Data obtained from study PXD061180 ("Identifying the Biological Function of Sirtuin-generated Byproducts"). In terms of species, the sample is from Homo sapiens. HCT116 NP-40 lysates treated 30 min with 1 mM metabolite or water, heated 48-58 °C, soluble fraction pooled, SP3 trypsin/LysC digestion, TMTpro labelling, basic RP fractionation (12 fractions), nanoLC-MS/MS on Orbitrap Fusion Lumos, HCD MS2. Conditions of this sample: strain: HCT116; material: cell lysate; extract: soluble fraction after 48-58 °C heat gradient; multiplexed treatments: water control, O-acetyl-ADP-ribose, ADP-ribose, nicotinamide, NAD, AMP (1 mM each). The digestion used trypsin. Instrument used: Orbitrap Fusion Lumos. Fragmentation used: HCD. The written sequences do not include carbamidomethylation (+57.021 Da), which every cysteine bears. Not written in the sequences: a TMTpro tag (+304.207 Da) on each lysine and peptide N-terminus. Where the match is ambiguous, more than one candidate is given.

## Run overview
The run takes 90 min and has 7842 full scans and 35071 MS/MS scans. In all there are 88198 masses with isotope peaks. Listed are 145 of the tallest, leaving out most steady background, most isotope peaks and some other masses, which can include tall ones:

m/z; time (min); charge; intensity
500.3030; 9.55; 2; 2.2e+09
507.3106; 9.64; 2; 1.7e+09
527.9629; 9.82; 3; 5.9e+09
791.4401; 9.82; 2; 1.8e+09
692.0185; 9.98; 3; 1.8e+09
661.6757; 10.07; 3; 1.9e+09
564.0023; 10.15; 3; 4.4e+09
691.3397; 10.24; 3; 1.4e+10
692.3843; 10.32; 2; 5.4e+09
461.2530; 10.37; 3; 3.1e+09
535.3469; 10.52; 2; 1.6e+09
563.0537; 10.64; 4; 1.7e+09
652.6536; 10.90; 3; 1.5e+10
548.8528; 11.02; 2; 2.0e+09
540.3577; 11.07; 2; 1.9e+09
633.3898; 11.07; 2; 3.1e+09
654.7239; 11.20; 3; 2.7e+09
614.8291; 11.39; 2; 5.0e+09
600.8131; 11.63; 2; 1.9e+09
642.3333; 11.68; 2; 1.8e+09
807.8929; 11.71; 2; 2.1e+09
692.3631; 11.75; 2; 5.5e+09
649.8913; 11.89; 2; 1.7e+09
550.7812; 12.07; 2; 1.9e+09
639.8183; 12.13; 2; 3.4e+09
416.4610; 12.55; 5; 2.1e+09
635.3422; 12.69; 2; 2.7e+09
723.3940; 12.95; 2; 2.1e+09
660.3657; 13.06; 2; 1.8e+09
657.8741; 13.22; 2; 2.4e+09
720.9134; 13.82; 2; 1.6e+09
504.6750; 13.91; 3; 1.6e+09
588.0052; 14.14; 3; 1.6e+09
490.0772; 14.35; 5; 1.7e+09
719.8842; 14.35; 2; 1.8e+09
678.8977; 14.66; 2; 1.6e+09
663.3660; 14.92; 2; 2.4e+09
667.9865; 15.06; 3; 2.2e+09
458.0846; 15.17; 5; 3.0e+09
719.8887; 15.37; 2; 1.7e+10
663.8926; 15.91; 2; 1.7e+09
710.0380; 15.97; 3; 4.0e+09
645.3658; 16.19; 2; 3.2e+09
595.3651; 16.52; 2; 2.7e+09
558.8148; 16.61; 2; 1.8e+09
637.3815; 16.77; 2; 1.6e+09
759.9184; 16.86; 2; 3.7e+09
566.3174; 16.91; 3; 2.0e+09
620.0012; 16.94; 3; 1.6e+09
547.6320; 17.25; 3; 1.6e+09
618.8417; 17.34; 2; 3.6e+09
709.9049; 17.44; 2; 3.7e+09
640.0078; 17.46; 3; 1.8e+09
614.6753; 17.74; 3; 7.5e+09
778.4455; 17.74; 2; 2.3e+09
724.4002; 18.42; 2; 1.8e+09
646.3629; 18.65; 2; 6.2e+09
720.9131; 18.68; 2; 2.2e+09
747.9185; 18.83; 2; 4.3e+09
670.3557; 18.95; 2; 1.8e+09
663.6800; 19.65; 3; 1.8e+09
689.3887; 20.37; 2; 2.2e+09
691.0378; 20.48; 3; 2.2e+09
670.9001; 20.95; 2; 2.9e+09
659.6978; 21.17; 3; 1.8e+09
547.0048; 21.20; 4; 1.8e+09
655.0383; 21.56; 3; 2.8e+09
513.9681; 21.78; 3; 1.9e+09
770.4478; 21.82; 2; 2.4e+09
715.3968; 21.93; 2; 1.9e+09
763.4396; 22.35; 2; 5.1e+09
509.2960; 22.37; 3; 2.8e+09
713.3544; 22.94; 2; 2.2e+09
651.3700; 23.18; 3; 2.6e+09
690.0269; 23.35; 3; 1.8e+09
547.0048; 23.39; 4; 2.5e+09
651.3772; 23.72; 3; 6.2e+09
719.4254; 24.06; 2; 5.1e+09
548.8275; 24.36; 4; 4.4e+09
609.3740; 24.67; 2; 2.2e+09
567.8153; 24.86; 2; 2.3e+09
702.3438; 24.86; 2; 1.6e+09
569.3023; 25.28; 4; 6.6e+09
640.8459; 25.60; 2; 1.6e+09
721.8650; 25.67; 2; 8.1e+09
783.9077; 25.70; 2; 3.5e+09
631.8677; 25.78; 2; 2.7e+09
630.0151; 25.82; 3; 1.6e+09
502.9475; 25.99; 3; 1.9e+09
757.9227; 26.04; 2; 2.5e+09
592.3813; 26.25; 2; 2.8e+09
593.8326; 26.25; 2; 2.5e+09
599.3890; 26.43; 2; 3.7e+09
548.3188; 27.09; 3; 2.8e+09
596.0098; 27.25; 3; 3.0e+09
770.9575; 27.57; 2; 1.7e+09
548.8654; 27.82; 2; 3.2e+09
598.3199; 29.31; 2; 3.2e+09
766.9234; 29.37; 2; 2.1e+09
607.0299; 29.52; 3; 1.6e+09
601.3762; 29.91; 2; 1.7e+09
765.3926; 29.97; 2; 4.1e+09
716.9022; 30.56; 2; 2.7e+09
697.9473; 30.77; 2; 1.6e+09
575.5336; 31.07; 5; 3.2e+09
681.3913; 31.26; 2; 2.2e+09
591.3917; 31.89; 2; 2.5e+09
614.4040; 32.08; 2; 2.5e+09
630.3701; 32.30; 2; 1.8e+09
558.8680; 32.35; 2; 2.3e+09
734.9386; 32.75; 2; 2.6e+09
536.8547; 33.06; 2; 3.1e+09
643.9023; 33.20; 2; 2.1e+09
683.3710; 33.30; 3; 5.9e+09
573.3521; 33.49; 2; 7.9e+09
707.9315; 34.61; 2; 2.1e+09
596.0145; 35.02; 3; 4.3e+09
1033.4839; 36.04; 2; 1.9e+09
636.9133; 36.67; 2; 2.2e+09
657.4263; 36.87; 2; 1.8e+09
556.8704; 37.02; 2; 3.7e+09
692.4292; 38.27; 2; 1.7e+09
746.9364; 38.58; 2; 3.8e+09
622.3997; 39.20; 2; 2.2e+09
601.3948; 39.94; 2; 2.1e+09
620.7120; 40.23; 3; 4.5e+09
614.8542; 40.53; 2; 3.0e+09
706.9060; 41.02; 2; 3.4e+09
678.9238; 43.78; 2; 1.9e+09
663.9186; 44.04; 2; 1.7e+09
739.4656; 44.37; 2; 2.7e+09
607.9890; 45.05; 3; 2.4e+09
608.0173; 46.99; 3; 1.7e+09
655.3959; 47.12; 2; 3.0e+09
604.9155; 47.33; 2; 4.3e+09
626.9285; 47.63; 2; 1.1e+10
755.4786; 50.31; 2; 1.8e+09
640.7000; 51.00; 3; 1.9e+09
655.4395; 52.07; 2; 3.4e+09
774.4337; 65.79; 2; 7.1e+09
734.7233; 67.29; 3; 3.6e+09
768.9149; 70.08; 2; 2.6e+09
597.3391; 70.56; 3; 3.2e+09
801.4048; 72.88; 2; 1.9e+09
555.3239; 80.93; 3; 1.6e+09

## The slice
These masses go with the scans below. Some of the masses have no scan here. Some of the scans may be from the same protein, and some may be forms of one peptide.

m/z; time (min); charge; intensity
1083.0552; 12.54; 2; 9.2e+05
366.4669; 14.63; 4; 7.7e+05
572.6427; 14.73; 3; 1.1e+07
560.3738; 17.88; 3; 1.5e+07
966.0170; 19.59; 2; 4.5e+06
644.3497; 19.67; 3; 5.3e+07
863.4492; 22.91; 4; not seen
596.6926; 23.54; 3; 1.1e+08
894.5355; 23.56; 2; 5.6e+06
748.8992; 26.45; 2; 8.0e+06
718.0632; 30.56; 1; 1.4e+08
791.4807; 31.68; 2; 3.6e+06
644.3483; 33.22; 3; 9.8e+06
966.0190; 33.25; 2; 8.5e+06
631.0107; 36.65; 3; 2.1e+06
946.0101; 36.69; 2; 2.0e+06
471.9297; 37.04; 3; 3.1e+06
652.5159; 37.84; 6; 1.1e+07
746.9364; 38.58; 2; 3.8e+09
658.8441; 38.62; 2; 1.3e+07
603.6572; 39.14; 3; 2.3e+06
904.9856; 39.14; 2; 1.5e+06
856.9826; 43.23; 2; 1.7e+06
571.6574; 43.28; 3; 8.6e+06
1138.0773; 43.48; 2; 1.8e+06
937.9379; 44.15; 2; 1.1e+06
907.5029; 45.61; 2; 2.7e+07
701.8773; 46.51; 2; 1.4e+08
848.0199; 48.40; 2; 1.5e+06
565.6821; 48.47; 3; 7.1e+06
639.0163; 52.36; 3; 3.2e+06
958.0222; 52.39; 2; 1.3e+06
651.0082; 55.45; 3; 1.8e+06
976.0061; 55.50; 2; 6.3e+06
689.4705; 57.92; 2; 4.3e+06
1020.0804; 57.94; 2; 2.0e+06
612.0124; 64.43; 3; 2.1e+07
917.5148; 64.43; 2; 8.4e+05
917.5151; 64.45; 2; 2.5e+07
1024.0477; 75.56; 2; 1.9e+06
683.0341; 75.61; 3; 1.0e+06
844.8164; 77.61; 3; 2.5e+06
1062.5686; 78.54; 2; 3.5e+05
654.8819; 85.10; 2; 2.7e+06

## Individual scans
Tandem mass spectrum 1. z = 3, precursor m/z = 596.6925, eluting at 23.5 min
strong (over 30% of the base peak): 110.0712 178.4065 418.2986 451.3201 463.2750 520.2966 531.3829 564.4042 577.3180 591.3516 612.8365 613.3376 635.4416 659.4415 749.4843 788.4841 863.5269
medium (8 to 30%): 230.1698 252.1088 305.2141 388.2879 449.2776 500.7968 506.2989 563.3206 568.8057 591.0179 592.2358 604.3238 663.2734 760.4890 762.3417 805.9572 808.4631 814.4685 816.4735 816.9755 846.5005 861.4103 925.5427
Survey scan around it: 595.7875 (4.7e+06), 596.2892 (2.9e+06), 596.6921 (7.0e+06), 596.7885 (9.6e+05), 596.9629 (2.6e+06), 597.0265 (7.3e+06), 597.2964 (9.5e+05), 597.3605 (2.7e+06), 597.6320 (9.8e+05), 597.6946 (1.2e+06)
Interpretation: LLQEHNNALK
Estimated confidence: high
From: Optineurin (OPTN, Q96CV9)
Fragment assignments:
  451.3201 y(1)
  564.4042 y(2)
  635.4416 y(3)
  749.4843 y(4)
  863.5269 y(5)
  500.7968 y(6)(2+)
  418.2986 b(1)
  531.3829 b(2)
  659.4415 b(3)
  788.4841 b(4)
  925.5427 b(5)
  463.2750 b(5)(2+)
  520.2966 b(6)(2+)
  577.3180 b(7)(2+)
  612.8365 b(8)(2+)
  846.5005 y(5)-NH3
  568.8057 b(7)-NH3(2+)
  604.3238 b(8)-NH3(2+)
  760.4890 a(4)
  591.0179 precursor-NH3(3+)
  252.1088 HN internal
  110.0712 immonium H
  305.2141 cleaved tag
  591.3516 precursor-NH3(3+) 13C
  613.3376 b(8)(2+) 13C

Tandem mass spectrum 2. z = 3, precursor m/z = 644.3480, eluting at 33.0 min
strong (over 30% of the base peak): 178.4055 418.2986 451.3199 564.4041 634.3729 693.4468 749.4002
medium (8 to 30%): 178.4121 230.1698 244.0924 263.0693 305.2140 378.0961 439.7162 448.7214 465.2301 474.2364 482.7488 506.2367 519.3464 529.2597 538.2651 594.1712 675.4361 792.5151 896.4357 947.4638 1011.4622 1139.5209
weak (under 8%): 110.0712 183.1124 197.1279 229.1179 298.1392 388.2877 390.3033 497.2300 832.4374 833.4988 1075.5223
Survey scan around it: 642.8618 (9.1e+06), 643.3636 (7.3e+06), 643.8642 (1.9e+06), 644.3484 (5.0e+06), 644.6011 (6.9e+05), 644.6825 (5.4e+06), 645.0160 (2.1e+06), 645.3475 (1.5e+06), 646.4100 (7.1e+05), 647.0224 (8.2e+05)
Interpretation: ITDDM[+15.9949]DQVELK
Estimated confidence: high
From: DnaJ homolog subfamily A member 4 (DNAJA4, Q8WW22)
Fragment assignments:
  451.3199 y(1)
  564.4041 y(2)
  693.4468 y(3)
  792.5151 y(4)
  418.2986 b(1)
  519.3464 b(2)
  634.3729 b(3)
  749.4002 b(4)
  896.4357 b(5)
  1011.4622 b(6)
  1139.5209 b(7)
  675.4361 y(3)-H2O
  832.4374 b(5)-CH4SO
  947.4638 b(6)-CH4SO
  1075.5223 b(7)-CH4SO
  390.3033 a(1)
  229.1179 VE internal
  244.0924 DQ internal
  263.0693 DM[+15.9949] internal
  378.0961 DDM[+15.9949] internal
  305.2140 cleaved tag

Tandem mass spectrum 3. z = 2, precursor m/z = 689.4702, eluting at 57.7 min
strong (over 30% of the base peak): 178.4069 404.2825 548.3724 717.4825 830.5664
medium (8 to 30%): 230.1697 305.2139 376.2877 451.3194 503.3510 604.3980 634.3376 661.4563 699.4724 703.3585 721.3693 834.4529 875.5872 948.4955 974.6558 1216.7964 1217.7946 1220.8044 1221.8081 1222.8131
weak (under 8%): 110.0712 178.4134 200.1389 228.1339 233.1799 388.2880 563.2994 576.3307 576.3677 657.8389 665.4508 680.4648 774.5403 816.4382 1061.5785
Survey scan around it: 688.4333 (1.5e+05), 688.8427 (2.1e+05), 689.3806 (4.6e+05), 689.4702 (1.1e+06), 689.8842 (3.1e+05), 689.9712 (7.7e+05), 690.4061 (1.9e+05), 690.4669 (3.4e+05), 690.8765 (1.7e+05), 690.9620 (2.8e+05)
Interpretation: VVTIIPK
Estimated confidence: high
From: Armadillo repeat-containing protein 10 (ARMC10, Q8N2F6)
Fragment assignments:
  451.3194 y(1)
  548.3724 y(2)
  661.4563 y(3)
  774.5403 y(4)
  875.5872 y(5)
  974.6558 y(6)
  404.2825 b(1)
  503.3510 b(2)
  604.3980 b(3)
  717.4825 b(4)
  830.5664 b(5)
  699.4724 b(4)-H2O
  376.2877 a(1)
  680.4648 precursor-H2O(2+)
  305.2139 cleaved tag

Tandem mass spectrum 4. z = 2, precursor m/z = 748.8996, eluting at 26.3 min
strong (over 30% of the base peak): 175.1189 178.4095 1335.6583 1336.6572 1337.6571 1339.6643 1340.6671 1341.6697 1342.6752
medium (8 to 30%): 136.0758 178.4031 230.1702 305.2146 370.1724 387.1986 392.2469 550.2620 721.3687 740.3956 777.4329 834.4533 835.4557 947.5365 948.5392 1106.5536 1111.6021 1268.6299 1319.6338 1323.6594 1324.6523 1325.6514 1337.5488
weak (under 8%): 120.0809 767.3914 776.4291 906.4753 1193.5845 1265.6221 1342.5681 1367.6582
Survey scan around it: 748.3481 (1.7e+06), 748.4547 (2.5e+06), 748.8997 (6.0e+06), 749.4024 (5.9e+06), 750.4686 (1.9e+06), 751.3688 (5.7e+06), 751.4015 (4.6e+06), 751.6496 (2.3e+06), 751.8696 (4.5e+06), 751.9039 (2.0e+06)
Interpretation: SAEELIYPDR
Estimated confidence: high
From: Procollagen-lysine,2-oxoglutarate 5-dioxygenase 1 (PLOD1, Q02809)
Fragment assignments:
  175.1189 y(1)
  387.1986 y(3)
  550.2620 y(4)
  776.4291 y(6)
  392.2469 b(1)
  721.3687 b(4)
  834.4533 b(5)
  947.5365 b(6)
  370.1724 y(3)-NH3
  136.0758 immonium Y
  305.2146 cleaved tag

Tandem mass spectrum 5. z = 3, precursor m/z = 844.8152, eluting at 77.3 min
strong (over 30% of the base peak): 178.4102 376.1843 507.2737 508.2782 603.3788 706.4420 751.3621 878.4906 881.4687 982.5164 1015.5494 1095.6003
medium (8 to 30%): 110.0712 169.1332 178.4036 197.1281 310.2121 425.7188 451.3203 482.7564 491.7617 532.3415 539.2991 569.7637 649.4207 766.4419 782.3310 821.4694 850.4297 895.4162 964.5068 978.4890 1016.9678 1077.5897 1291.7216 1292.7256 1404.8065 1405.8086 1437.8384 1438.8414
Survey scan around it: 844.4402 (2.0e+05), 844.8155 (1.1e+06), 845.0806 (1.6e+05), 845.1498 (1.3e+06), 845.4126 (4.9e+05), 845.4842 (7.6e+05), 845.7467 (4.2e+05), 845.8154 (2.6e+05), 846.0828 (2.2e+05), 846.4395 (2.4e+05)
Interpretation: NLAYDTLPVLIHGN[+0.9840]GPTK
Estimated confidence: high
From: Procollagen-lysine,2-oxoglutarate 5-dioxygenase 1 (PLOD1, Q02809)
Fragment assignments:
  451.3203 y(1)
  649.4207 y(3)
  706.4420 y(4)
  821.4694 y(5)
  878.4906 y(6)
  1015.5494 y(7)
  508.2782 y(7)(2+)
  1437.8384 y(11)
  532.3415 b(2)
  603.3788 b(3)
  766.4419 b(4)
  881.4687 b(5)
  982.5164 b(6)
  1095.6003 b(7)
  1291.7216 b(9)
  1404.8065 b(10)
  964.5068 b(6)-H2O
  1077.5897 b(7)-H2O
  169.1332 PV-CO internal
  197.1281 PV internal
  310.2121 LPV internal
  110.0712 immonium H
  1292.7256 b(9) 13C
  1405.8086 b(10) 13C
  1438.8414 y(11) 13C

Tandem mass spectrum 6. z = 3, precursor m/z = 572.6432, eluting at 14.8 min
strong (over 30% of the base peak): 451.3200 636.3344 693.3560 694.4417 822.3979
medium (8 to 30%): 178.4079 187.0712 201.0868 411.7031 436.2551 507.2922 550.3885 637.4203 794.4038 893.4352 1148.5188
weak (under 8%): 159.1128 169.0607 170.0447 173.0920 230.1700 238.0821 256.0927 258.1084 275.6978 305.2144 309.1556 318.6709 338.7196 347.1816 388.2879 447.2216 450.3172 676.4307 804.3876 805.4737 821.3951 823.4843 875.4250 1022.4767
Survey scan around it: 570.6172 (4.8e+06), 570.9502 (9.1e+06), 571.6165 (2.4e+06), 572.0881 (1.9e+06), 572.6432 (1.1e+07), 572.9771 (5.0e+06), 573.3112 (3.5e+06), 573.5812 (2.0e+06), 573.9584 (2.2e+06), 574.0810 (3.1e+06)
Interpretation: MAEGEAEGSVK
Estimated confidence: high
From: Optineurin (OPTN, Q96CV9)
Fragment assignments:
  451.3200 y(1)
  550.3885 y(2)
  275.6978 y(2)(2+)
  637.4203 y(3)
  694.4417 y(4)
  823.4843 y(5)
  436.2551 b(1)
  507.2922 b(2)
  636.3344 b(3)
  693.3560 b(4)
  822.3979 b(5)
  893.4352 b(6)
  1022.4767 b(7)
  676.4307 y(4)-H2O
  338.7196 y(4)-H2O(2+)
  805.4737 y(5)-H2O
  804.3876 b(5)-H2O
  875.4250 b(6)-H2O
  1148.5188 b(9)-H2O
  794.4038 a(5)
  169.0607 EG-H2O internal
  173.0920 AE-CO internal
  187.0712 EG internal
  201.0868 AE internal
  258.1084 AEG internal
  305.2144 cleaved tag

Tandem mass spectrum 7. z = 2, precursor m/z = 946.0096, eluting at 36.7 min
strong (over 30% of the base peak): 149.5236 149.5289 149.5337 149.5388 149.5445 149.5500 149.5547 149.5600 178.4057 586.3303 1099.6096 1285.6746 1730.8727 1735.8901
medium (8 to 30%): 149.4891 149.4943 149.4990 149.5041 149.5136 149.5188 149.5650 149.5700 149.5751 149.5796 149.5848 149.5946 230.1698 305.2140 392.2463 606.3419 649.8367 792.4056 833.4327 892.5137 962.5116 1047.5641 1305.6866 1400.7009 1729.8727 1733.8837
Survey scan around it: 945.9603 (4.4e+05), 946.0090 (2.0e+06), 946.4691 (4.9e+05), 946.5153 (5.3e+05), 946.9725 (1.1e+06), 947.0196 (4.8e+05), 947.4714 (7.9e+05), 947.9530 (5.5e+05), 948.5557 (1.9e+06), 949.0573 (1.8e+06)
Interpretation: SVDADVALTEPNSLR
Estimated confidence: fairly high
From: Procollagen-lysine,2-oxoglutarate 5-dioxygenase 1 (PLOD1, Q02809)
Fragment assignments:
  586.3303 y(5)
  1099.6096 y(10)
  1285.6746 y(12)
  1400.7009 y(13)
  392.2463 b(1)
  606.3419 b(3)
  792.4056 b(5)
  962.5116 b(7)
  1305.6866 b(10)
  305.2140 cleaved tag

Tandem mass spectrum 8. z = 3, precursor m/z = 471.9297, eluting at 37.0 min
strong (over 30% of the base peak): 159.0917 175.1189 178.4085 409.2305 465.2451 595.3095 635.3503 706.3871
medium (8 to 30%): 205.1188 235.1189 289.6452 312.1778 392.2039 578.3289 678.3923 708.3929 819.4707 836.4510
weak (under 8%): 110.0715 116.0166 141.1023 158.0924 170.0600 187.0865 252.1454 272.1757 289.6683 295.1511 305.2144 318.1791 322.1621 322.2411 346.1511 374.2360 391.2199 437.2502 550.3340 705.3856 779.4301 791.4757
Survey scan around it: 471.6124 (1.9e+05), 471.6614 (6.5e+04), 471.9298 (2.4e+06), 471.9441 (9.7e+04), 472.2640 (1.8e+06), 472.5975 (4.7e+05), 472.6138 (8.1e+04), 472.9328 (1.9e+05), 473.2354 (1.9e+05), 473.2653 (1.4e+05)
Interpretation: CLGALWPHR
Estimated confidence: high
From: E3 ubiquitin-protein ligase TRIM47 (TRIM47, Q96LD4)
Fragment assignments:
  175.1189 y(1)
  312.1778 y(2)
  409.2305 y(3)
  205.1188 y(3)(2+)
  595.3095 y(4)
  708.3929 y(5)
  779.4301 y(6)
  836.4510 y(7)
  465.2451 b(1)
  578.3289 b(2)
  635.3503 b(3)
  706.3871 b(4)
  819.4707 b(5)
  158.0924 y(1)-NH3
  295.1511 y(2)-NH3
  391.2199 y(3)-H2O
  392.2039 y(3)-NH3
  289.6452 y(4)-NH3(2+)
  437.2502 a(1)
  550.3340 a(2)
  678.3923 a(4)
  791.4757 a(5)
  235.1189 PH internal
  110.0715 immonium H
  159.0917 immonium W
  305.2144 cleaved tag

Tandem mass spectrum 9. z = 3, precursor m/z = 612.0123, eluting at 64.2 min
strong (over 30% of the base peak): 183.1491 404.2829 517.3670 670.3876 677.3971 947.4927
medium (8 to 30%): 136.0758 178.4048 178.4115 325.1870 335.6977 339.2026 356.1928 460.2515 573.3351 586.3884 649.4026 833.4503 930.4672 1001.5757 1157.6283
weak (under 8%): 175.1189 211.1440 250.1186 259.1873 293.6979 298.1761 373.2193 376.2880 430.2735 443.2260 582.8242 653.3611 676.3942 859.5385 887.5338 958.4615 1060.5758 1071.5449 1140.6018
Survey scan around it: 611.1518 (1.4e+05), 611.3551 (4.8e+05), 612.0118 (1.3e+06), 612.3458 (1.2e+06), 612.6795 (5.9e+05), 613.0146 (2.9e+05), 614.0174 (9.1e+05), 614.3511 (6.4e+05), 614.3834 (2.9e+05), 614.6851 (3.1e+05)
Interpretation: VLCPINYPLSPTR
Estimated confidence: high
From: E3 ubiquitin-protein ligase TRIM47 (TRIM47, Q96LD4)
Fragment assignments:
  175.1189 y(1)
  373.2193 y(3)
  460.2515 y(4)
  573.3351 y(5)
  670.3876 y(6)
  335.6977 y(6)(2+)
  833.4503 y(7)
  947.4927 y(8)
  1060.5758 y(9)
  1157.6283 y(10)
  404.2829 b(1)
  517.3670 b(2)
  677.3971 b(3)
  887.5338 b(5)
  1001.5757 b(6)
  356.1928 y(3)-NH3
  443.2260 y(4)-NH3
  653.3611 y(6)-NH3
  930.4672 y(8)-NH3
  1140.6018 y(10)-NH3
  376.2880 a(1)
  649.4026 a(3)
  859.5385 a(5)
  183.1491 PI-CO internal
  211.1440 PI internal
  298.1761 PLS internal
  325.1870 PIN internal
  136.0758 immonium Y

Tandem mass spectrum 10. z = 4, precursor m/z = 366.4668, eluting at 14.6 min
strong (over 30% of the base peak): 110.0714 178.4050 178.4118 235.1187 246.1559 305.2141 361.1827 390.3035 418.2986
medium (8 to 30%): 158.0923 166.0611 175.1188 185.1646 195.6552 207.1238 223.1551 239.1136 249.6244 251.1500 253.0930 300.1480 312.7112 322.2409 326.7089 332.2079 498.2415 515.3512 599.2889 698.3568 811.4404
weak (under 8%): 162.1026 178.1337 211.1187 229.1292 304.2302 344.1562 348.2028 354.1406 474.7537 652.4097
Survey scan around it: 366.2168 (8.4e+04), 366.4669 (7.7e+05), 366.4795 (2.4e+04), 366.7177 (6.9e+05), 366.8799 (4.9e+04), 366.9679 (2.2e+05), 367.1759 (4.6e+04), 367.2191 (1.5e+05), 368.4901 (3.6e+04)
Interpretation: IPHLVTHDAR
Estimated confidence: high
From: Small ribosomal subunit protein eS4, X isoform (RPS4X, P62701) (or a close relative)
Fragment assignments:
  175.1188 y(1)
  246.1559 y(2)
  361.1827 y(3)
  498.2415 y(4)
  249.6244 y(4)(2+)
  599.2889 y(5)
  300.1480 y(5)(2+)
  698.3568 y(6)
  811.4404 y(7)
  474.7537 y(8)(2+)
  418.2986 b(1)
  515.3512 b(2)
  652.4097 b(3)
  326.7089 b(3)(2+)
  158.0923 y(1)-NH3
  229.1292 y(2)-NH3
  344.1562 y(3)-NH3
  390.3035 a(1)
  207.1238 PH-CO internal
  211.1187 TH-CO internal
  223.1551 HL-CO internal
  235.1187 PH internal
  239.1136 TH internal
  251.1500 HL internal
  253.0930 HD internal
  348.2028 PHL internal
  354.1406 THD internal
  110.0714 immonium H
  305.2141 cleaved tag

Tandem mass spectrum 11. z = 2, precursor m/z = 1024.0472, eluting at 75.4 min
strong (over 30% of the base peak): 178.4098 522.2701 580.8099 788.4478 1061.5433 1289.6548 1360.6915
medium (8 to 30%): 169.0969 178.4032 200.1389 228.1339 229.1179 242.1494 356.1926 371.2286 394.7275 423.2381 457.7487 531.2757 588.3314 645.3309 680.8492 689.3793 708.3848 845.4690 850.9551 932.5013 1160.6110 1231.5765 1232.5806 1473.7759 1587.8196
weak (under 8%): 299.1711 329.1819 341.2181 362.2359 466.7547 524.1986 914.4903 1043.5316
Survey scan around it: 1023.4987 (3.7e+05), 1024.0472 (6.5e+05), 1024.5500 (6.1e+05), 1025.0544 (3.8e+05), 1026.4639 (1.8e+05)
Interpretation: GPETVGSEVEALNLQVT
Estimated confidence: high
From: Optineurin (OPTN, Q96CV9)
Fragment assignments:
  362.2359 b(1)
  588.3314 b(3)
  689.3793 b(4)
  788.4478 b(5)
  845.4690 b(6)
  932.5013 b(7)
  1061.5433 b(8)
  1160.6110 b(9)
  1289.6548 b(10)
  1360.6915 b(11)
  1473.7759 b(12)
  1587.8196 b(13)
  329.1819 y(3)-H2O
  914.4903 b(7)-H2O
  1043.5316 b(8)-H2O
  200.1389 LN-CO internal
  228.1339 LN internal
  229.1179 EV internal
  242.1494 LQ internal
  299.1711 ALN internal
  341.2181 LNL internal
  356.1926 NLQ internal

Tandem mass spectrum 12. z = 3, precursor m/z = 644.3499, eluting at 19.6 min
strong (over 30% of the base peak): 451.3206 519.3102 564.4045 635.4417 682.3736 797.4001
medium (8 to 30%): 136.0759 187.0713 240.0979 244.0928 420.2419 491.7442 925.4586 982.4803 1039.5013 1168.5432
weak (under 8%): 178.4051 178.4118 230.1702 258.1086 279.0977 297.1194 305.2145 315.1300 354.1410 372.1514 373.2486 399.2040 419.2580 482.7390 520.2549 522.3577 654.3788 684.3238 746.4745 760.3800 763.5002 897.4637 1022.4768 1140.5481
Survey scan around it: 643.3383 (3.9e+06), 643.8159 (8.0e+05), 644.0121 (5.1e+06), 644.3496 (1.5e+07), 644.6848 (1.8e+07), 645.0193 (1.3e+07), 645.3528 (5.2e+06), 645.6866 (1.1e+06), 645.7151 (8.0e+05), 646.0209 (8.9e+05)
Interpretation: DVYDQGGEQAIK
Estimated confidence: high
From: DnaJ homolog subfamily A member 4 (DNAJA4, Q8WW22)
Fragment assignments:
  451.3206 y(1)
  564.4045 y(2)
  635.4417 y(3)
  763.5002 y(4)
  420.2419 b(1)
  519.3102 b(2)
  682.3736 b(3)
  797.4001 b(4)
  925.4586 b(5)
  982.4803 b(6)
  1039.5013 b(7)
  1168.5432 b(8)
  746.4745 y(4)-NH3
  1022.4768 b(7)-NH3
  654.3788 a(3)
  897.4637 a(5)
  1140.5481 a(8)
  187.0713 GE internal
  240.0979 EQ-H2O internal
  244.0928 DQ internal
  258.1086 EQ internal
  279.0977 YD internal
  297.1194 GEQ-H2O internal
  315.1300 GEQ internal
  372.1514 QGGE internal
  136.0759 immonium Y
  305.2145 cleaved tag

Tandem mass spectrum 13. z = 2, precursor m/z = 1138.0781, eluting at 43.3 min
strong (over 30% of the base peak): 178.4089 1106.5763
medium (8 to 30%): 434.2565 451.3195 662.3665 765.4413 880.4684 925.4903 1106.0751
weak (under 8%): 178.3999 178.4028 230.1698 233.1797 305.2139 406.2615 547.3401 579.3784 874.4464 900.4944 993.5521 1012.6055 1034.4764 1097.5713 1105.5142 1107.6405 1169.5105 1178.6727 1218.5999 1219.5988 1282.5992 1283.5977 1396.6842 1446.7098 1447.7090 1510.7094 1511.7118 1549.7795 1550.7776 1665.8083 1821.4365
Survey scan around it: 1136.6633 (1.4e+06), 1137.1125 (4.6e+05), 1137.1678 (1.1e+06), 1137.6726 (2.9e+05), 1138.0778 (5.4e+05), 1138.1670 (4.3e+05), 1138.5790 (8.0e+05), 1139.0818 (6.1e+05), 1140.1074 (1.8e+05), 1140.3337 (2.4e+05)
Interpretation: ELDM[+15.9949]ECALLDGEQK
Estimated confidence: high
From: Pleckstrin homology-like domain family B member 2 (PHLDB2, Q86SQ0)
Fragment assignments:
  451.3195 y(1)
  579.3784 y(2)
  765.4413 y(4)
  880.4684 y(5)
  993.5521 y(6)
  434.2565 b(1)
  547.3401 b(2)
  662.3665 b(3)
  1169.5105 b(7)
  1282.5992 b(8)
  1510.7094 b(10)
  1549.7795 y(11)-CH4SO
  874.4464 b(5)-CH4SO
  1034.4764 b(6)-CH4SO
  1105.5142 b(7)-CH4SO
  1218.5999 b(8)-CH4SO
  1446.7098 b(10)-CH4SO
  406.2615 a(1)
  1106.0751 precursor-CH4SO(2+)
  305.2139 cleaved tag
  1219.5988 b(8)-CH4SO 13C
  1283.5977 b(8) 13C
  1447.7090 b(10)-CH4SO 13C
  1511.7118 b(10) 13C
  1550.7776 y(11)-CH4SO 13C

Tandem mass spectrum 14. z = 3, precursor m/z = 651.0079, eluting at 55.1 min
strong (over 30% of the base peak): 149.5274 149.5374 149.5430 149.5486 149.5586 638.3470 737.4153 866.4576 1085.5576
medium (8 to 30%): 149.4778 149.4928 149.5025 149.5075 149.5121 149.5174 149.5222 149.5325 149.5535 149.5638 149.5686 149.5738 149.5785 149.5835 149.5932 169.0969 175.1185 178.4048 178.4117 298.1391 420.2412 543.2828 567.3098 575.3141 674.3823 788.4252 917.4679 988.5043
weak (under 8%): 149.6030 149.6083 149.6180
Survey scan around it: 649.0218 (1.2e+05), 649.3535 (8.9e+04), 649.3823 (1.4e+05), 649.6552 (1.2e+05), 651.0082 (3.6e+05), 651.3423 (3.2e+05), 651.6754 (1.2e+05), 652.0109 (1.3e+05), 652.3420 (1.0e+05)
Interpretation: DFAVEPAENVSEALR
Estimated confidence: high
From: NHS-like protein 1 (NHSL1, Q5SYE7)
Fragment assignments:
  175.1185 y(1)
  575.3141 y(5)
  674.3823 y(6)
  788.4252 y(7)
  917.4679 y(8)
  988.5043 y(9)
  1085.5576 y(10)
  543.2828 y(10)(2+)
  420.2412 b(1)
  567.3098 b(2)
  638.3470 b(3)
  737.4153 b(4)
  866.4576 b(5)
  298.1391 EPA internal

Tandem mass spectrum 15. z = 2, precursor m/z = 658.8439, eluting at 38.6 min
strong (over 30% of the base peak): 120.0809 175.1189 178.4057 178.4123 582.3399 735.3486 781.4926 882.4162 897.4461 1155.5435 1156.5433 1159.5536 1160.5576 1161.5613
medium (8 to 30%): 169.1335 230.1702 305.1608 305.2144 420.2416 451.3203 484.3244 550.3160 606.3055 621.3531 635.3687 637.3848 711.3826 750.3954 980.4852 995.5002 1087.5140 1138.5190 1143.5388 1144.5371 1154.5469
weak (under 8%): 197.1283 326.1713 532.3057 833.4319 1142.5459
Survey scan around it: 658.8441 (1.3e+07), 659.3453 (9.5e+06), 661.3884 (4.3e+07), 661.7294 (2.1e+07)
Interpretation: DGEEFLFR
Estimated confidence: high
From: TBC1 domain family member 12 (TBC1D12, O60347) (or a close relative)
Fragment assignments:
  175.1189 y(1)
  582.3399 y(4)
  711.3826 y(5)
  897.4461 y(7)
  420.2416 b(1)
  606.3055 b(3)
  735.3486 b(4)
  882.4162 b(5)
  995.5002 b(6)
  305.1608 y(2)-NH3
  120.0809 immonium F
  305.2144 cleaved tag

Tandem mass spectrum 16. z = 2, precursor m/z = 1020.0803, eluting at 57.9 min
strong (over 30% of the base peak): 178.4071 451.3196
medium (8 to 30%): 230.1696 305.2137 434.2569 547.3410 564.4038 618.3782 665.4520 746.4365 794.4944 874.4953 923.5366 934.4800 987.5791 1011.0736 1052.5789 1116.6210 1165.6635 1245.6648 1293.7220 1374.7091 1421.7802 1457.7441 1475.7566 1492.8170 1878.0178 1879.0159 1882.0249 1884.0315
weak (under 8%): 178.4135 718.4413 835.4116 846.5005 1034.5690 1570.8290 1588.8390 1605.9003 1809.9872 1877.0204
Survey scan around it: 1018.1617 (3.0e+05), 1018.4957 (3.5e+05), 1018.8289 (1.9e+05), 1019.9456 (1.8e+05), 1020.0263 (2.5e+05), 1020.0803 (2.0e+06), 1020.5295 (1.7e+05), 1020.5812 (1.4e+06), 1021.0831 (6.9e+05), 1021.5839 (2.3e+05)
Interpretation: ELAQQIEEETIK
Estimated confidence: high
From: Probable ATP-dependent RNA helicase DDX23 (DDX23, Q9BUQ8)
Fragment assignments:
  451.3196 y(1)
  564.4038 y(2)
  665.4520 y(3)
  794.4944 y(4)
  923.5366 y(5)
  1052.5789 y(6)
  1165.6635 y(7)
  1293.7220 y(8)
  1421.7802 y(9)
  1492.8170 y(10)
  1605.9003 y(11)
  434.2569 b(1)
  547.3410 b(2)
  618.3782 b(3)
  746.4365 b(4)
  874.4953 b(5)
  987.5791 b(6)
  1116.6210 b(7)
  1245.6648 b(8)
  1374.7091 b(9)
  1475.7566 b(10)
  1588.8390 b(11)
  1034.5690 y(6)-H2O
  1457.7441 b(10)-H2O
  1570.8290 b(11)-H2O
  718.4413 a(4)
  846.5005 a(5)
  1011.0736 precursor-H2O(2+)
  305.2137 cleaved tag

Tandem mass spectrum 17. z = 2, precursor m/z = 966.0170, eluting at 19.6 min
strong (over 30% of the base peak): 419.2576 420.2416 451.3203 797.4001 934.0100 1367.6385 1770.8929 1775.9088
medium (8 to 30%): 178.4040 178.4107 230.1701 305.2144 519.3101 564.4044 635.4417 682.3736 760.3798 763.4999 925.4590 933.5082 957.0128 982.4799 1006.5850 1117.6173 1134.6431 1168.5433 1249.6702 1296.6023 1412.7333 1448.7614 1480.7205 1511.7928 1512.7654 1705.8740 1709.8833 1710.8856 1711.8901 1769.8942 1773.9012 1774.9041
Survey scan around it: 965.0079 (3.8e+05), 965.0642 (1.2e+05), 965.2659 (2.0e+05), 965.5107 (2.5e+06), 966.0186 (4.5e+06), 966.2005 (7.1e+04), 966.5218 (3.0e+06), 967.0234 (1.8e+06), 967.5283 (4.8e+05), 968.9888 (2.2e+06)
Same neutral mass as scan 12, in a different charge state and at about the same time. Recurring here: scan 12's b(4), b(5), b(6), b(8), y(1), y(2), y(3) and y(4).
Interpretation: DVYDQGGEQAIK
Estimated confidence: fairly high
From: DnaJ homolog subfamily A member 4 (DNAJA4, Q8WW22)
Fragment assignments:
  451.3203 y(1)
  564.4044 y(2)
  635.4417 y(3)
  763.4999 y(4)
  1006.5850 y(7)
  1134.6431 y(8)
  1249.6702 y(9)
  1412.7333 y(10)
  1511.7928 y(11)
  420.2416 b(1)
  519.3101 b(2)
  682.3736 b(3)
  797.4001 b(4)
  925.4590 b(5)
  982.4799 b(6)
  1168.5433 b(8)
  1296.6023 b(9)
  1367.6385 b(10)
  1480.7205 b(11)
  1117.6173 y(8)-NH3
  957.0128 precursor-H2O(2+)
  305.2144 cleaved tag

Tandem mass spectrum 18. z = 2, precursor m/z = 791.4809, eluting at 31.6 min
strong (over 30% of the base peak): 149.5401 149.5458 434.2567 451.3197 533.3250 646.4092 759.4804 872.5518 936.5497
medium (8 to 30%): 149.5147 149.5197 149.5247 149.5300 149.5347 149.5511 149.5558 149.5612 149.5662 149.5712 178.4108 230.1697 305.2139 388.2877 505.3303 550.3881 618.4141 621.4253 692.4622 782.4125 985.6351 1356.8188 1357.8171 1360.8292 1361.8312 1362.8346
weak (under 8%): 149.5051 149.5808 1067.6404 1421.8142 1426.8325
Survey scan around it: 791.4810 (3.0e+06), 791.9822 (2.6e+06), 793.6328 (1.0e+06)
Interpretation: EVIPM[+15.9949]AAVK
Estimated confidence: high
From: Bcl-2-like protein 1 (BCL2L1, Q07817)
Fragment assignments:
  451.3197 y(1)
  550.3881 y(2)
  621.4253 y(3)
  692.4622 y(4)
  936.5497 y(6)
  434.2567 b(1)
  533.3250 b(2)
  646.4092 b(3)
  872.5518 y(6)-CH4SO
  985.6351 y(7)-CH4SO
  1067.6404 b(8)-CH4SO
  505.3303 a(2)
  618.4141 a(3)
  759.4804 precursor-CH4SO(2+)
  305.2139 cleaved tag

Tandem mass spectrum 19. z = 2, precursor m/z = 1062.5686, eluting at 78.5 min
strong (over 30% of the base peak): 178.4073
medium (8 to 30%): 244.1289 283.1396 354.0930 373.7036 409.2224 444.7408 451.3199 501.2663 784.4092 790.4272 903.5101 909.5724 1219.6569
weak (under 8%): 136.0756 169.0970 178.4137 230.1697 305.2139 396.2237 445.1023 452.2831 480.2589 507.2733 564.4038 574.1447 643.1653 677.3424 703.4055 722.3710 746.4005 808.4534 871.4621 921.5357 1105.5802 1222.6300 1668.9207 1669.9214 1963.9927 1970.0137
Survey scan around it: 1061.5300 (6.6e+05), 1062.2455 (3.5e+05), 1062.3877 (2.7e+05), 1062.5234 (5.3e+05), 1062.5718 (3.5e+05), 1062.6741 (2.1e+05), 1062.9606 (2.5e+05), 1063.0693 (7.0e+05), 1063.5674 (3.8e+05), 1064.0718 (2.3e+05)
Interpretation: FSFGGALCVESVDK
Estimated confidence: low
Could also be: SEFITHDSHDSIK - very low
From: Bcl-2-like protein 1 (BCL2L1, Q07817), if the peptide is right
Fragment assignments under the best match:
  451.3199 y(1)
  452.2831 b(1)
  871.4621 b(6)
  784.4092 y(12)-H2O(2+)
  305.2139 cleaved tag

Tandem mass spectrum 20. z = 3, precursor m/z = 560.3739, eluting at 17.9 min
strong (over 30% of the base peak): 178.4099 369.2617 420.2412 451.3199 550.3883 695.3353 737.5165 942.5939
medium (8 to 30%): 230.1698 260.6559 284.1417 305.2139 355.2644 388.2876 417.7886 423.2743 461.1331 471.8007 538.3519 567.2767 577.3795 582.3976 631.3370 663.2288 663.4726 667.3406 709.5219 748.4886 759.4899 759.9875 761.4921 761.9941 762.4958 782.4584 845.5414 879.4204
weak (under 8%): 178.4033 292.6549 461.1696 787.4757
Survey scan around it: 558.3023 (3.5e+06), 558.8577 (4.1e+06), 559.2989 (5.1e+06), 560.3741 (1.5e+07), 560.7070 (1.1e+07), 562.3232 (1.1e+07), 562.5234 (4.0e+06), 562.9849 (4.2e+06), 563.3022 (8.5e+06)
Interpretation: KPPPISK
Estimated confidence: high
From: NHS-like protein 1 (NHSL1, Q5SYE7) (or a close relative)
Fragment assignments:
  451.3199 y(1)
  538.3519 y(2)
  748.4886 y(4)
  845.5414 y(5)
  423.2743 y(5)(2+)
  942.5939 y(6)
  471.8007 y(6)(2+)
  737.5165 b(1)
  369.2617 b(1)(2+)
  417.7886 b(2)(2+)
  709.5219 a(1)
  305.2139 cleaved tag

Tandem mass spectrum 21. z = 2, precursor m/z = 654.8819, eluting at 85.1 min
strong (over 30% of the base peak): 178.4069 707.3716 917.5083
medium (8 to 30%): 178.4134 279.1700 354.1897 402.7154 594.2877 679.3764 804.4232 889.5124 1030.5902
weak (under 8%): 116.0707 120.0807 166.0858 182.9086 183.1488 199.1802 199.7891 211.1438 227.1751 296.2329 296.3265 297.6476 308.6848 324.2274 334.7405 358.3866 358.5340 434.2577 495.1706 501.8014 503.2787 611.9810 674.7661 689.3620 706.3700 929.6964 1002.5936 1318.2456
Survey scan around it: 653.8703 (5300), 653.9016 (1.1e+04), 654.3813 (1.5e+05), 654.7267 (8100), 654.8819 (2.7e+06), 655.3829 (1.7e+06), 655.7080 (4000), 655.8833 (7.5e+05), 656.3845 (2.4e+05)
Interpretation: ECLPLIIF
Estimated confidence: high
From: Small ribosomal subunit protein eS4, X isoform (RPS4X, P62701)
Fragment assignments:
  166.0858 y(1)
  279.1700 y(2)
  434.2577 b(1)
  594.2877 b(2)
  707.3716 b(3)
  804.4232 b(4)
  917.5083 b(5)
  1030.5902 b(6)
  689.3620 b(3)-H2O
  679.3764 a(3)
  889.5124 a(5)
  1002.5936 a(6)
  183.1488 LP-CO internal
  199.1802 LI-CO internal
  211.1438 LP internal
  227.1751 LI internal
  324.2274 LPL internal
  120.0807 immonium F

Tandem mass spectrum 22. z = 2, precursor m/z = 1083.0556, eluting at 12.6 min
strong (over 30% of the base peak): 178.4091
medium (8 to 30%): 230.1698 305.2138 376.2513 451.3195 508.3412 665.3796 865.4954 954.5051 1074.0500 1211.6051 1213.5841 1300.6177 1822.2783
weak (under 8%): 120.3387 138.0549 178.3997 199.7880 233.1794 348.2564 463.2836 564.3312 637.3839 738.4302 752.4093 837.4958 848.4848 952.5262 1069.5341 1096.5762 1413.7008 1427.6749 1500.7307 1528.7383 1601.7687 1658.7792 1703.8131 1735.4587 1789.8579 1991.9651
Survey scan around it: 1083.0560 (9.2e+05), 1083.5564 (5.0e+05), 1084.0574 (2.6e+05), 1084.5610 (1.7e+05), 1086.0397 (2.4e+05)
Interpretation: ASTTSLSGSDSETEGK
Estimated confidence: high
From: Cap-specific mRNA (nucleoside-2'-O-)-methyltransferase 1 (CMTR1, Q8N1G2)
Fragment assignments:
  451.3195 y(1)
  508.3412 y(2)
  637.3839 y(3)
  738.4302 y(4)
  954.5051 y(6)
  1069.5341 y(7)
  1213.5841 y(9)
  1300.6177 y(10)
  1413.7008 y(11)
  1500.7307 y(12)
  1601.7687 y(13)
  1789.8579 y(15)
  376.2513 b(1)
  463.2836 b(2)
  564.3312 b(3)
  665.3796 b(4)
  752.4093 b(5)
  865.4954 b(6)
  952.5262 b(7)
  1096.5762 b(9)
  1211.6051 b(10)
  1427.6749 b(12)
  1528.7383 b(13)
  348.2564 a(1)
  837.4958 a(6)
  1074.0500 precursor-H2O(2+)
  305.2138 cleaved tag

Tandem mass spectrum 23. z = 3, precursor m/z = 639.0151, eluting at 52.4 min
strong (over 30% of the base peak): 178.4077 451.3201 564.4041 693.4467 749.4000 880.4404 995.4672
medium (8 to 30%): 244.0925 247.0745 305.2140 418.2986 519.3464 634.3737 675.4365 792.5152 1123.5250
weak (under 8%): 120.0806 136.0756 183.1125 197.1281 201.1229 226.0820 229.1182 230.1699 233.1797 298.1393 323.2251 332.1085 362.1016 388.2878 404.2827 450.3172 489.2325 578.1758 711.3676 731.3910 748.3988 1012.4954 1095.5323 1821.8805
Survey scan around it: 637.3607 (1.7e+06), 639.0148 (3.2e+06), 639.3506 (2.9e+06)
Relative to scan 2, the neutral mass is about 16.00 Da lighter. The peaks in common include that scan's b(1), b(2), b(3), b(4), y(1), y(2), y(3) and y(4). Shifted by that mass: scan 2's b(5) to 880.4404, b(6) to 995.4672, b(7) to 1123.5250.
Interpretation: ITDDMDQVELK
Estimated confidence: high
From: DnaJ homolog subfamily A member 4 (DNAJA4, Q8WW22)
Fragment assignments:
  451.3201 y(1)
  564.4041 y(2)
  693.4467 y(3)
  792.5152 y(4)
  418.2986 b(1)
  519.3464 b(2)
  634.3737 b(3)
  749.4000 b(4)
  880.4404 b(5)
  995.4672 b(6)
  1123.5250 b(7)
  675.4365 y(3)-H2O
  731.3910 b(4)-H2O
  1095.5323 a(7)
  201.1229 VE-CO internal
  229.1182 VE internal
  244.0925 DQ internal
  247.0745 DM internal
  332.1085 TDD internal
  362.1016 DDM internal
  305.2140 cleaved tag

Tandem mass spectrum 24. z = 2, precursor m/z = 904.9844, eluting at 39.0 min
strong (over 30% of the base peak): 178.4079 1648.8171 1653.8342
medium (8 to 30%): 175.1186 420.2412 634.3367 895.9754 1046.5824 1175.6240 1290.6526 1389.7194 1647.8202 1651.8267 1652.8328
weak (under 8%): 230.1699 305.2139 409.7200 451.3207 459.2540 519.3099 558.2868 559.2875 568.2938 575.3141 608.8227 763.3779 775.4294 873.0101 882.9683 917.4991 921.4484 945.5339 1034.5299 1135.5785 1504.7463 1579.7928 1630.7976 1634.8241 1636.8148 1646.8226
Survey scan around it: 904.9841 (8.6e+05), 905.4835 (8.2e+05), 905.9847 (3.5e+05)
Interpretation: DVDETGITVASLER
Estimated confidence: high
From: Zinc finger CCCH domain-containing protein 15 (ZC3H15, Q8WU90)
Fragment assignments:
  175.1186 y(1)
  575.3141 y(5)
  775.4294 y(7)
  945.5339 y(9)
  1046.5824 y(10)
  1175.6240 y(11)
  1290.6526 y(12)
  1389.7194 y(13)
  420.2412 b(1)
  519.3099 b(2)
  634.3367 b(3)
  763.3779 b(4)
  921.4484 b(6)
  1034.5299 b(7)
  1135.5785 b(8)
  558.2868 y(5)-NH3
  895.9754 precursor-H2O(2+)
  305.2139 cleaved tag

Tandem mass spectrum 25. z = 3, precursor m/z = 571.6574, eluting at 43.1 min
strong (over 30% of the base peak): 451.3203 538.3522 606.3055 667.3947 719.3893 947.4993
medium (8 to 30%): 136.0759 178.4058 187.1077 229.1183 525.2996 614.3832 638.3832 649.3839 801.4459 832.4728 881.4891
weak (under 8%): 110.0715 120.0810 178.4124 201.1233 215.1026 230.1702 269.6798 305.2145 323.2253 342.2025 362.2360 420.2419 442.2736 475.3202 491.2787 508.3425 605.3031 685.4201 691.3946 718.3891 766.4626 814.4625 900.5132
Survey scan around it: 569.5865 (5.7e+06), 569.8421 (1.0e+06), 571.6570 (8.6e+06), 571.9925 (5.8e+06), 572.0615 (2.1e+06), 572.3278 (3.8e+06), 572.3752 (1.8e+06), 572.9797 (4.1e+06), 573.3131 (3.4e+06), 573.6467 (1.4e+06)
Interpretation: DADLLDVESK
Estimated confidence: high
From: Pleckstrin homology-like domain family B member 2 (PHLDB2, Q86SQ0)
Fragment assignments:
  451.3203 y(1)
  538.3522 y(2)
  269.6798 y(2)(2+)
  667.3947 y(3)
  766.4626 y(4)
  881.4891 y(5)
  420.2419 b(1)
  491.2787 b(2)
  606.3055 b(3)
  719.3893 b(4)
  832.4728 b(5)
  947.4993 b(6)
  649.3839 y(3)-H2O
  814.4625 b(5)-H2O
  691.3946 a(4)
  187.1077 DV-CO internal
  201.1233 DL-CO internal
  215.1026 DV internal
  229.1183 DL internal
  342.2025 DLL internal
  305.2145 cleaved tag

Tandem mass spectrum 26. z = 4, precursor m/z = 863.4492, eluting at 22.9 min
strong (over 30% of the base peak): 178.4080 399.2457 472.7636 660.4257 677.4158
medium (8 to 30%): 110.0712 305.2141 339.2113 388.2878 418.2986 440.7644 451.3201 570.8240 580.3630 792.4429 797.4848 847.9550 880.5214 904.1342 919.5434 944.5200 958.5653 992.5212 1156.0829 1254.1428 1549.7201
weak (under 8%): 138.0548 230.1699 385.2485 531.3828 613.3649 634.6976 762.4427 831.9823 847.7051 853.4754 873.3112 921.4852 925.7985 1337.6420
Interpretation: ILEHM[+15.9949]PVSNQKPDTDEAEDPEK
Estimated confidence: high
From: Probable ATP-dependent RNA helicase DDX23 (DDX23, Q9BUQ8)
Fragment assignments:
  451.3201 y(1)
  580.3630 y(2)
  677.4158 y(3)
  339.2113 y(3)(2+)
  792.4429 y(4)
  921.4852 y(5)
  992.5212 y(6)
  1337.6420 y(9)
  1549.7201 y(11)
  1156.0829 y(15)(2+)
  1254.1428 y(17)(2+)
  418.2986 b(1)
  531.3828 b(2)
  660.4257 b(3)
  797.4848 b(4)
  399.2457 b(4)(2+)
  944.5200 b(5)
  472.7636 b(5)(2+)
  570.8240 b(7)(2+)
  634.6976 b(11)(3+)
  880.5214 b(5)-CH4SO
  762.4427 SNQK internal
  958.5653 PVSNQK internal
  110.0712 immonium H
  305.2141 cleaved tag

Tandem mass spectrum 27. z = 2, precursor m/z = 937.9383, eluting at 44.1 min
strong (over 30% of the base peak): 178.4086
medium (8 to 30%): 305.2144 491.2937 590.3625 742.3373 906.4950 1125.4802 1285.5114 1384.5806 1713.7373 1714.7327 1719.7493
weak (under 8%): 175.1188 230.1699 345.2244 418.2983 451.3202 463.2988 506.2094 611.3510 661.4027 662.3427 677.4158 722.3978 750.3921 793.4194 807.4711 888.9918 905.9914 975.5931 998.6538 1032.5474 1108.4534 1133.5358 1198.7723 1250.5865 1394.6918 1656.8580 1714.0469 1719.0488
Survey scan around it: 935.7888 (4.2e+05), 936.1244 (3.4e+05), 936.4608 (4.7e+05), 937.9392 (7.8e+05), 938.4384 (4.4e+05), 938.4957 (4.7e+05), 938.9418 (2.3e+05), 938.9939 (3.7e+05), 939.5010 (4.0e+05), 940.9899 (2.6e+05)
Interpretation: WVCPGGGDICMYR
Estimated confidence: fairly high
From: Zinc finger CCCH domain-containing protein 15 (ZC3H15, Q8WU90)
Fragment assignments:
  175.1188 y(1)
  742.3373 y(5)
  1125.4802 y(10)
  1285.5114 y(11)
  1384.5806 y(12)
  491.2937 b(1)
  590.3625 b(2)
  750.3921 b(3)
  1133.5358 b(8)
  506.2094 y(9)-NH3(2+)
  1108.4534 y(10)-NH3
  463.2988 a(1)
  722.3978 a(3)
  305.2144 cleaved tag

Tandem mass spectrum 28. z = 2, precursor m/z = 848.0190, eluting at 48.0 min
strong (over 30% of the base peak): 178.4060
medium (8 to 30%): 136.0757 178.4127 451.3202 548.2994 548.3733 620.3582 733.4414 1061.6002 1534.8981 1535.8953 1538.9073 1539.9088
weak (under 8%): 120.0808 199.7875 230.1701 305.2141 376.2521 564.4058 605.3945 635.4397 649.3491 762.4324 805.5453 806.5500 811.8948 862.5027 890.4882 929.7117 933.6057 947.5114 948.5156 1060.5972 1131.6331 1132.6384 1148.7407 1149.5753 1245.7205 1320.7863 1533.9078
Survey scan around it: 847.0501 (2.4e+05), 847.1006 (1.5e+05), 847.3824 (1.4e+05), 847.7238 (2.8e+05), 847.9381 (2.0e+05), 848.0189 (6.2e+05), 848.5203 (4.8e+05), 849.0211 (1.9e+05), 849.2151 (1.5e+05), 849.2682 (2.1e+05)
Interpretation: AGDTLQGIALK
Estimated confidence: high
From: LysM and putative peptidoglycan-binding domain-containing protein 2 (LYSMD2, Q8IV50)
Fragment assignments:
  451.3202 y(1)
  564.4058 y(2)
  635.4397 y(3)
  805.5453 y(5)
  933.6057 y(6)
  376.2521 b(1)
  548.2994 b(3)
  649.3491 b(4)
  762.4324 b(5)
  890.4882 b(6)
  947.5114 b(7)
  1060.5972 b(8)
  1131.6331 b(9)
  305.2141 cleaved tag

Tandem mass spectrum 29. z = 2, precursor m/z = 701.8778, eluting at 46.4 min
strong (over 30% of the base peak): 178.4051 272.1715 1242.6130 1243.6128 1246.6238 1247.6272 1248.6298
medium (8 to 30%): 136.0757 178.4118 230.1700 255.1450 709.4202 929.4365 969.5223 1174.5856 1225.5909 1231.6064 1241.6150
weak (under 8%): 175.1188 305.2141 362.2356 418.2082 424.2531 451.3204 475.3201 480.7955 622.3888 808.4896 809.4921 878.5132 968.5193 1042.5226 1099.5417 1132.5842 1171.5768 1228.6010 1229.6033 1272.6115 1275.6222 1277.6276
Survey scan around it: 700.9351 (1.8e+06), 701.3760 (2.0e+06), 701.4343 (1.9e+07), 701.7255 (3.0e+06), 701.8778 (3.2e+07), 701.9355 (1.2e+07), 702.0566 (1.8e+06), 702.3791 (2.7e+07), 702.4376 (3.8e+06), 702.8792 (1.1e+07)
Interpretation: GLFSVCYPR
Estimated confidence: high
From: Serine/threonine-protein phosphatase 2A 65 kDa regulatory subunit A alpha isoform (PPP2R1A, P30153) (or a close relative)
Fragment assignments:
  175.1188 y(1)
  272.1715 y(2)
  362.2356 b(1)
  475.3201 b(2)
  622.3888 b(3)
  709.4202 b(4)
  808.4896 b(5)
  968.5193 b(6)
  255.1450 y(2)-NH3
  418.2082 y(3)-NH3
  136.0757 immonium Y
  305.2141 cleaved tag

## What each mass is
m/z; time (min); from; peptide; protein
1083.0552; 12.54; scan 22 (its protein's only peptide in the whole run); ASTTSLSGSDSETEGK; CMTR1 (rests on one peptide)
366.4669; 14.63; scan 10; IPHLVTHDAR; RPS4X (or a close relative)
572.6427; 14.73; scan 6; MAEGEAEGSVK; OPTN
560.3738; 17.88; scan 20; KPPPISK; NHSL1 (or a close relative)
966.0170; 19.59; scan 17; DVYDQGGEQAIK; DNAJA4
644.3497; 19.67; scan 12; DVYDQGGEQAIK; DNAJA4
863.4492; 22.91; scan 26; ILEHM[+15.9949]PVSNQKPDTDEAEDPEK; DDX23
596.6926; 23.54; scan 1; LLQEHNNALK; OPTN
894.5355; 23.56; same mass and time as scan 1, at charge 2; LLQEHNNALK; OPTN
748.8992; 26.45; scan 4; SAEELIYPDR; PLOD1
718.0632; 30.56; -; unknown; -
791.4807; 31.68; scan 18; EVIPM[+15.9949]AAVK; BCL2L1
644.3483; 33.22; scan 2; ITDDM[+15.9949]DQVELK; DNAJA4
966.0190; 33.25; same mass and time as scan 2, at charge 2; ITDDM[+15.9949]DQVELK; DNAJA4
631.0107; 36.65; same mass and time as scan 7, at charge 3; SVDADVALTEPNSLR; PLOD1
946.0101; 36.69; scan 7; SVDADVALTEPNSLR; PLOD1
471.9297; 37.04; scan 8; CLGALWPHR; TRIM47
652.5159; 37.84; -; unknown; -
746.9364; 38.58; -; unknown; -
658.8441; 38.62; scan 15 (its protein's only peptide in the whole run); DGEEFLFR; TBC1D12 (or a close relative) (rests on one peptide)
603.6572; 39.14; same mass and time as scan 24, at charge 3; DVDETGITVASLER; ZC3H15
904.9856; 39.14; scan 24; DVDETGITVASLER; ZC3H15
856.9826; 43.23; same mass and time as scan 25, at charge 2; DADLLDVESK; PHLDB2
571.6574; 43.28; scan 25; DADLLDVESK; PHLDB2
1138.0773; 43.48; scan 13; ELDM[+15.9949]ECALLDGEQK; PHLDB2
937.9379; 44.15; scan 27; WVCPGGGDICMYR; ZC3H15
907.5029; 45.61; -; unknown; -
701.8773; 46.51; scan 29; GLFSVCYPR; PPP2R1A (or a close relative)
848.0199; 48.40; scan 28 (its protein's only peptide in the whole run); AGDTLQGIALK; LYSMD2 (rests on one peptide)
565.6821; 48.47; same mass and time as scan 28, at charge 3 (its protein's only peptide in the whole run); AGDTLQGIALK; LYSMD2 (rests on one peptide)
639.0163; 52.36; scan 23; ITDDMDQVELK; DNAJA4
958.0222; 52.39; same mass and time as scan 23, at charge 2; ITDDMDQVELK; DNAJA4
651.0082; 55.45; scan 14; DFAVEPAENVSEALR; NHSL1
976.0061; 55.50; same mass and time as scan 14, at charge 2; DFAVEPAENVSEALR; NHSL1
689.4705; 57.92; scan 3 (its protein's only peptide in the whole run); VVTIIPK; ARMC10 (rests on one peptide)
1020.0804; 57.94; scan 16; ELAQQIEEETIK; DDX23
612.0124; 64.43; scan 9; VLCPINYPLSPTR; TRIM47
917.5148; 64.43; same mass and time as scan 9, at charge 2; VLCPINYPLSPTR; TRIM47
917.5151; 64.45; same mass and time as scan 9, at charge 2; VLCPINYPLSPTR; TRIM47
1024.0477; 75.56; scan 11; GPETVGSEVEALNLQVT; OPTN
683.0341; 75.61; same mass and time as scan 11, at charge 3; GPETVGSEVEALNLQVT; OPTN
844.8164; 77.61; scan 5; NLAYDTLPVLIHGN[+0.9840]GPTK; PLOD1
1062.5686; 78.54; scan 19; FSFGGALCVESVDK (uncertain); BCL2L1, if the peptide is right
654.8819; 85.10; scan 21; ECLPLIIF; RPS4X

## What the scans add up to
- Scans 1, 6 and 11: 3 peptides of Optineurin (OPTN, Q96CV9). These scans cover residues 183-193, 291-307 and 396-405 of its 577 residues.
- Scans 2, 12, 17 and 23: 2 peptides of DnaJ homolog subfamily A member 4 (DNAJA4, Q8WW22). These scans cover residues 62-73 and 355-365 of its 397 residues.
- Scans 4, 5 and 7: 3 peptides of Procollagen-lysine,2-oxoglutarate 5-dioxygenase 1 (PLOD1, Q02809). These scans cover residues 127-136, 230-247 and 380-394 of its 727 residues.
- Scans 8 and 9: 2 peptides of E3 ubiquitin-protein ligase TRIM47 (TRIM47, Q96LD4). These scans cover residues 32-40 and 452-464 of its 638 residues.
- Scans 10 and 21: 2 peptides of Small ribosomal subunit protein eS4, X isoform (RPS4X, P62701). These scans cover residues 40-47 and 136-145 of its 263 residues. 1 of the peptides could also come from a close relative.
- Scans 13 and 25: 2 peptides of Pleckstrin homology-like domain family B member 2 (PHLDB2, Q86SQ0). These scans cover residues 621-634 and 711-720 of its 1253 residues.
- Scans 14 and 20: 2 peptides of NHS-like protein 1 (NHSL1, Q5SYE7). These scans cover residues 1195-1201 and 1215-1229 of its 1610 residues. 1 of the peptides could also come from a close relative.
- Scans 16 and 26: 2 peptides of Probable ATP-dependent RNA helicase DDX23 (DDX23, Q9BUQ8). These scans cover residues 479-490 and 566-587 of its 820 residues.
- Scans 24 and 27: 2 peptides of Zinc finger CCCH domain-containing protein 15 (ZC3H15, Q8WU90). These scans cover residues 196-208 and 341-354 of its 426 residues.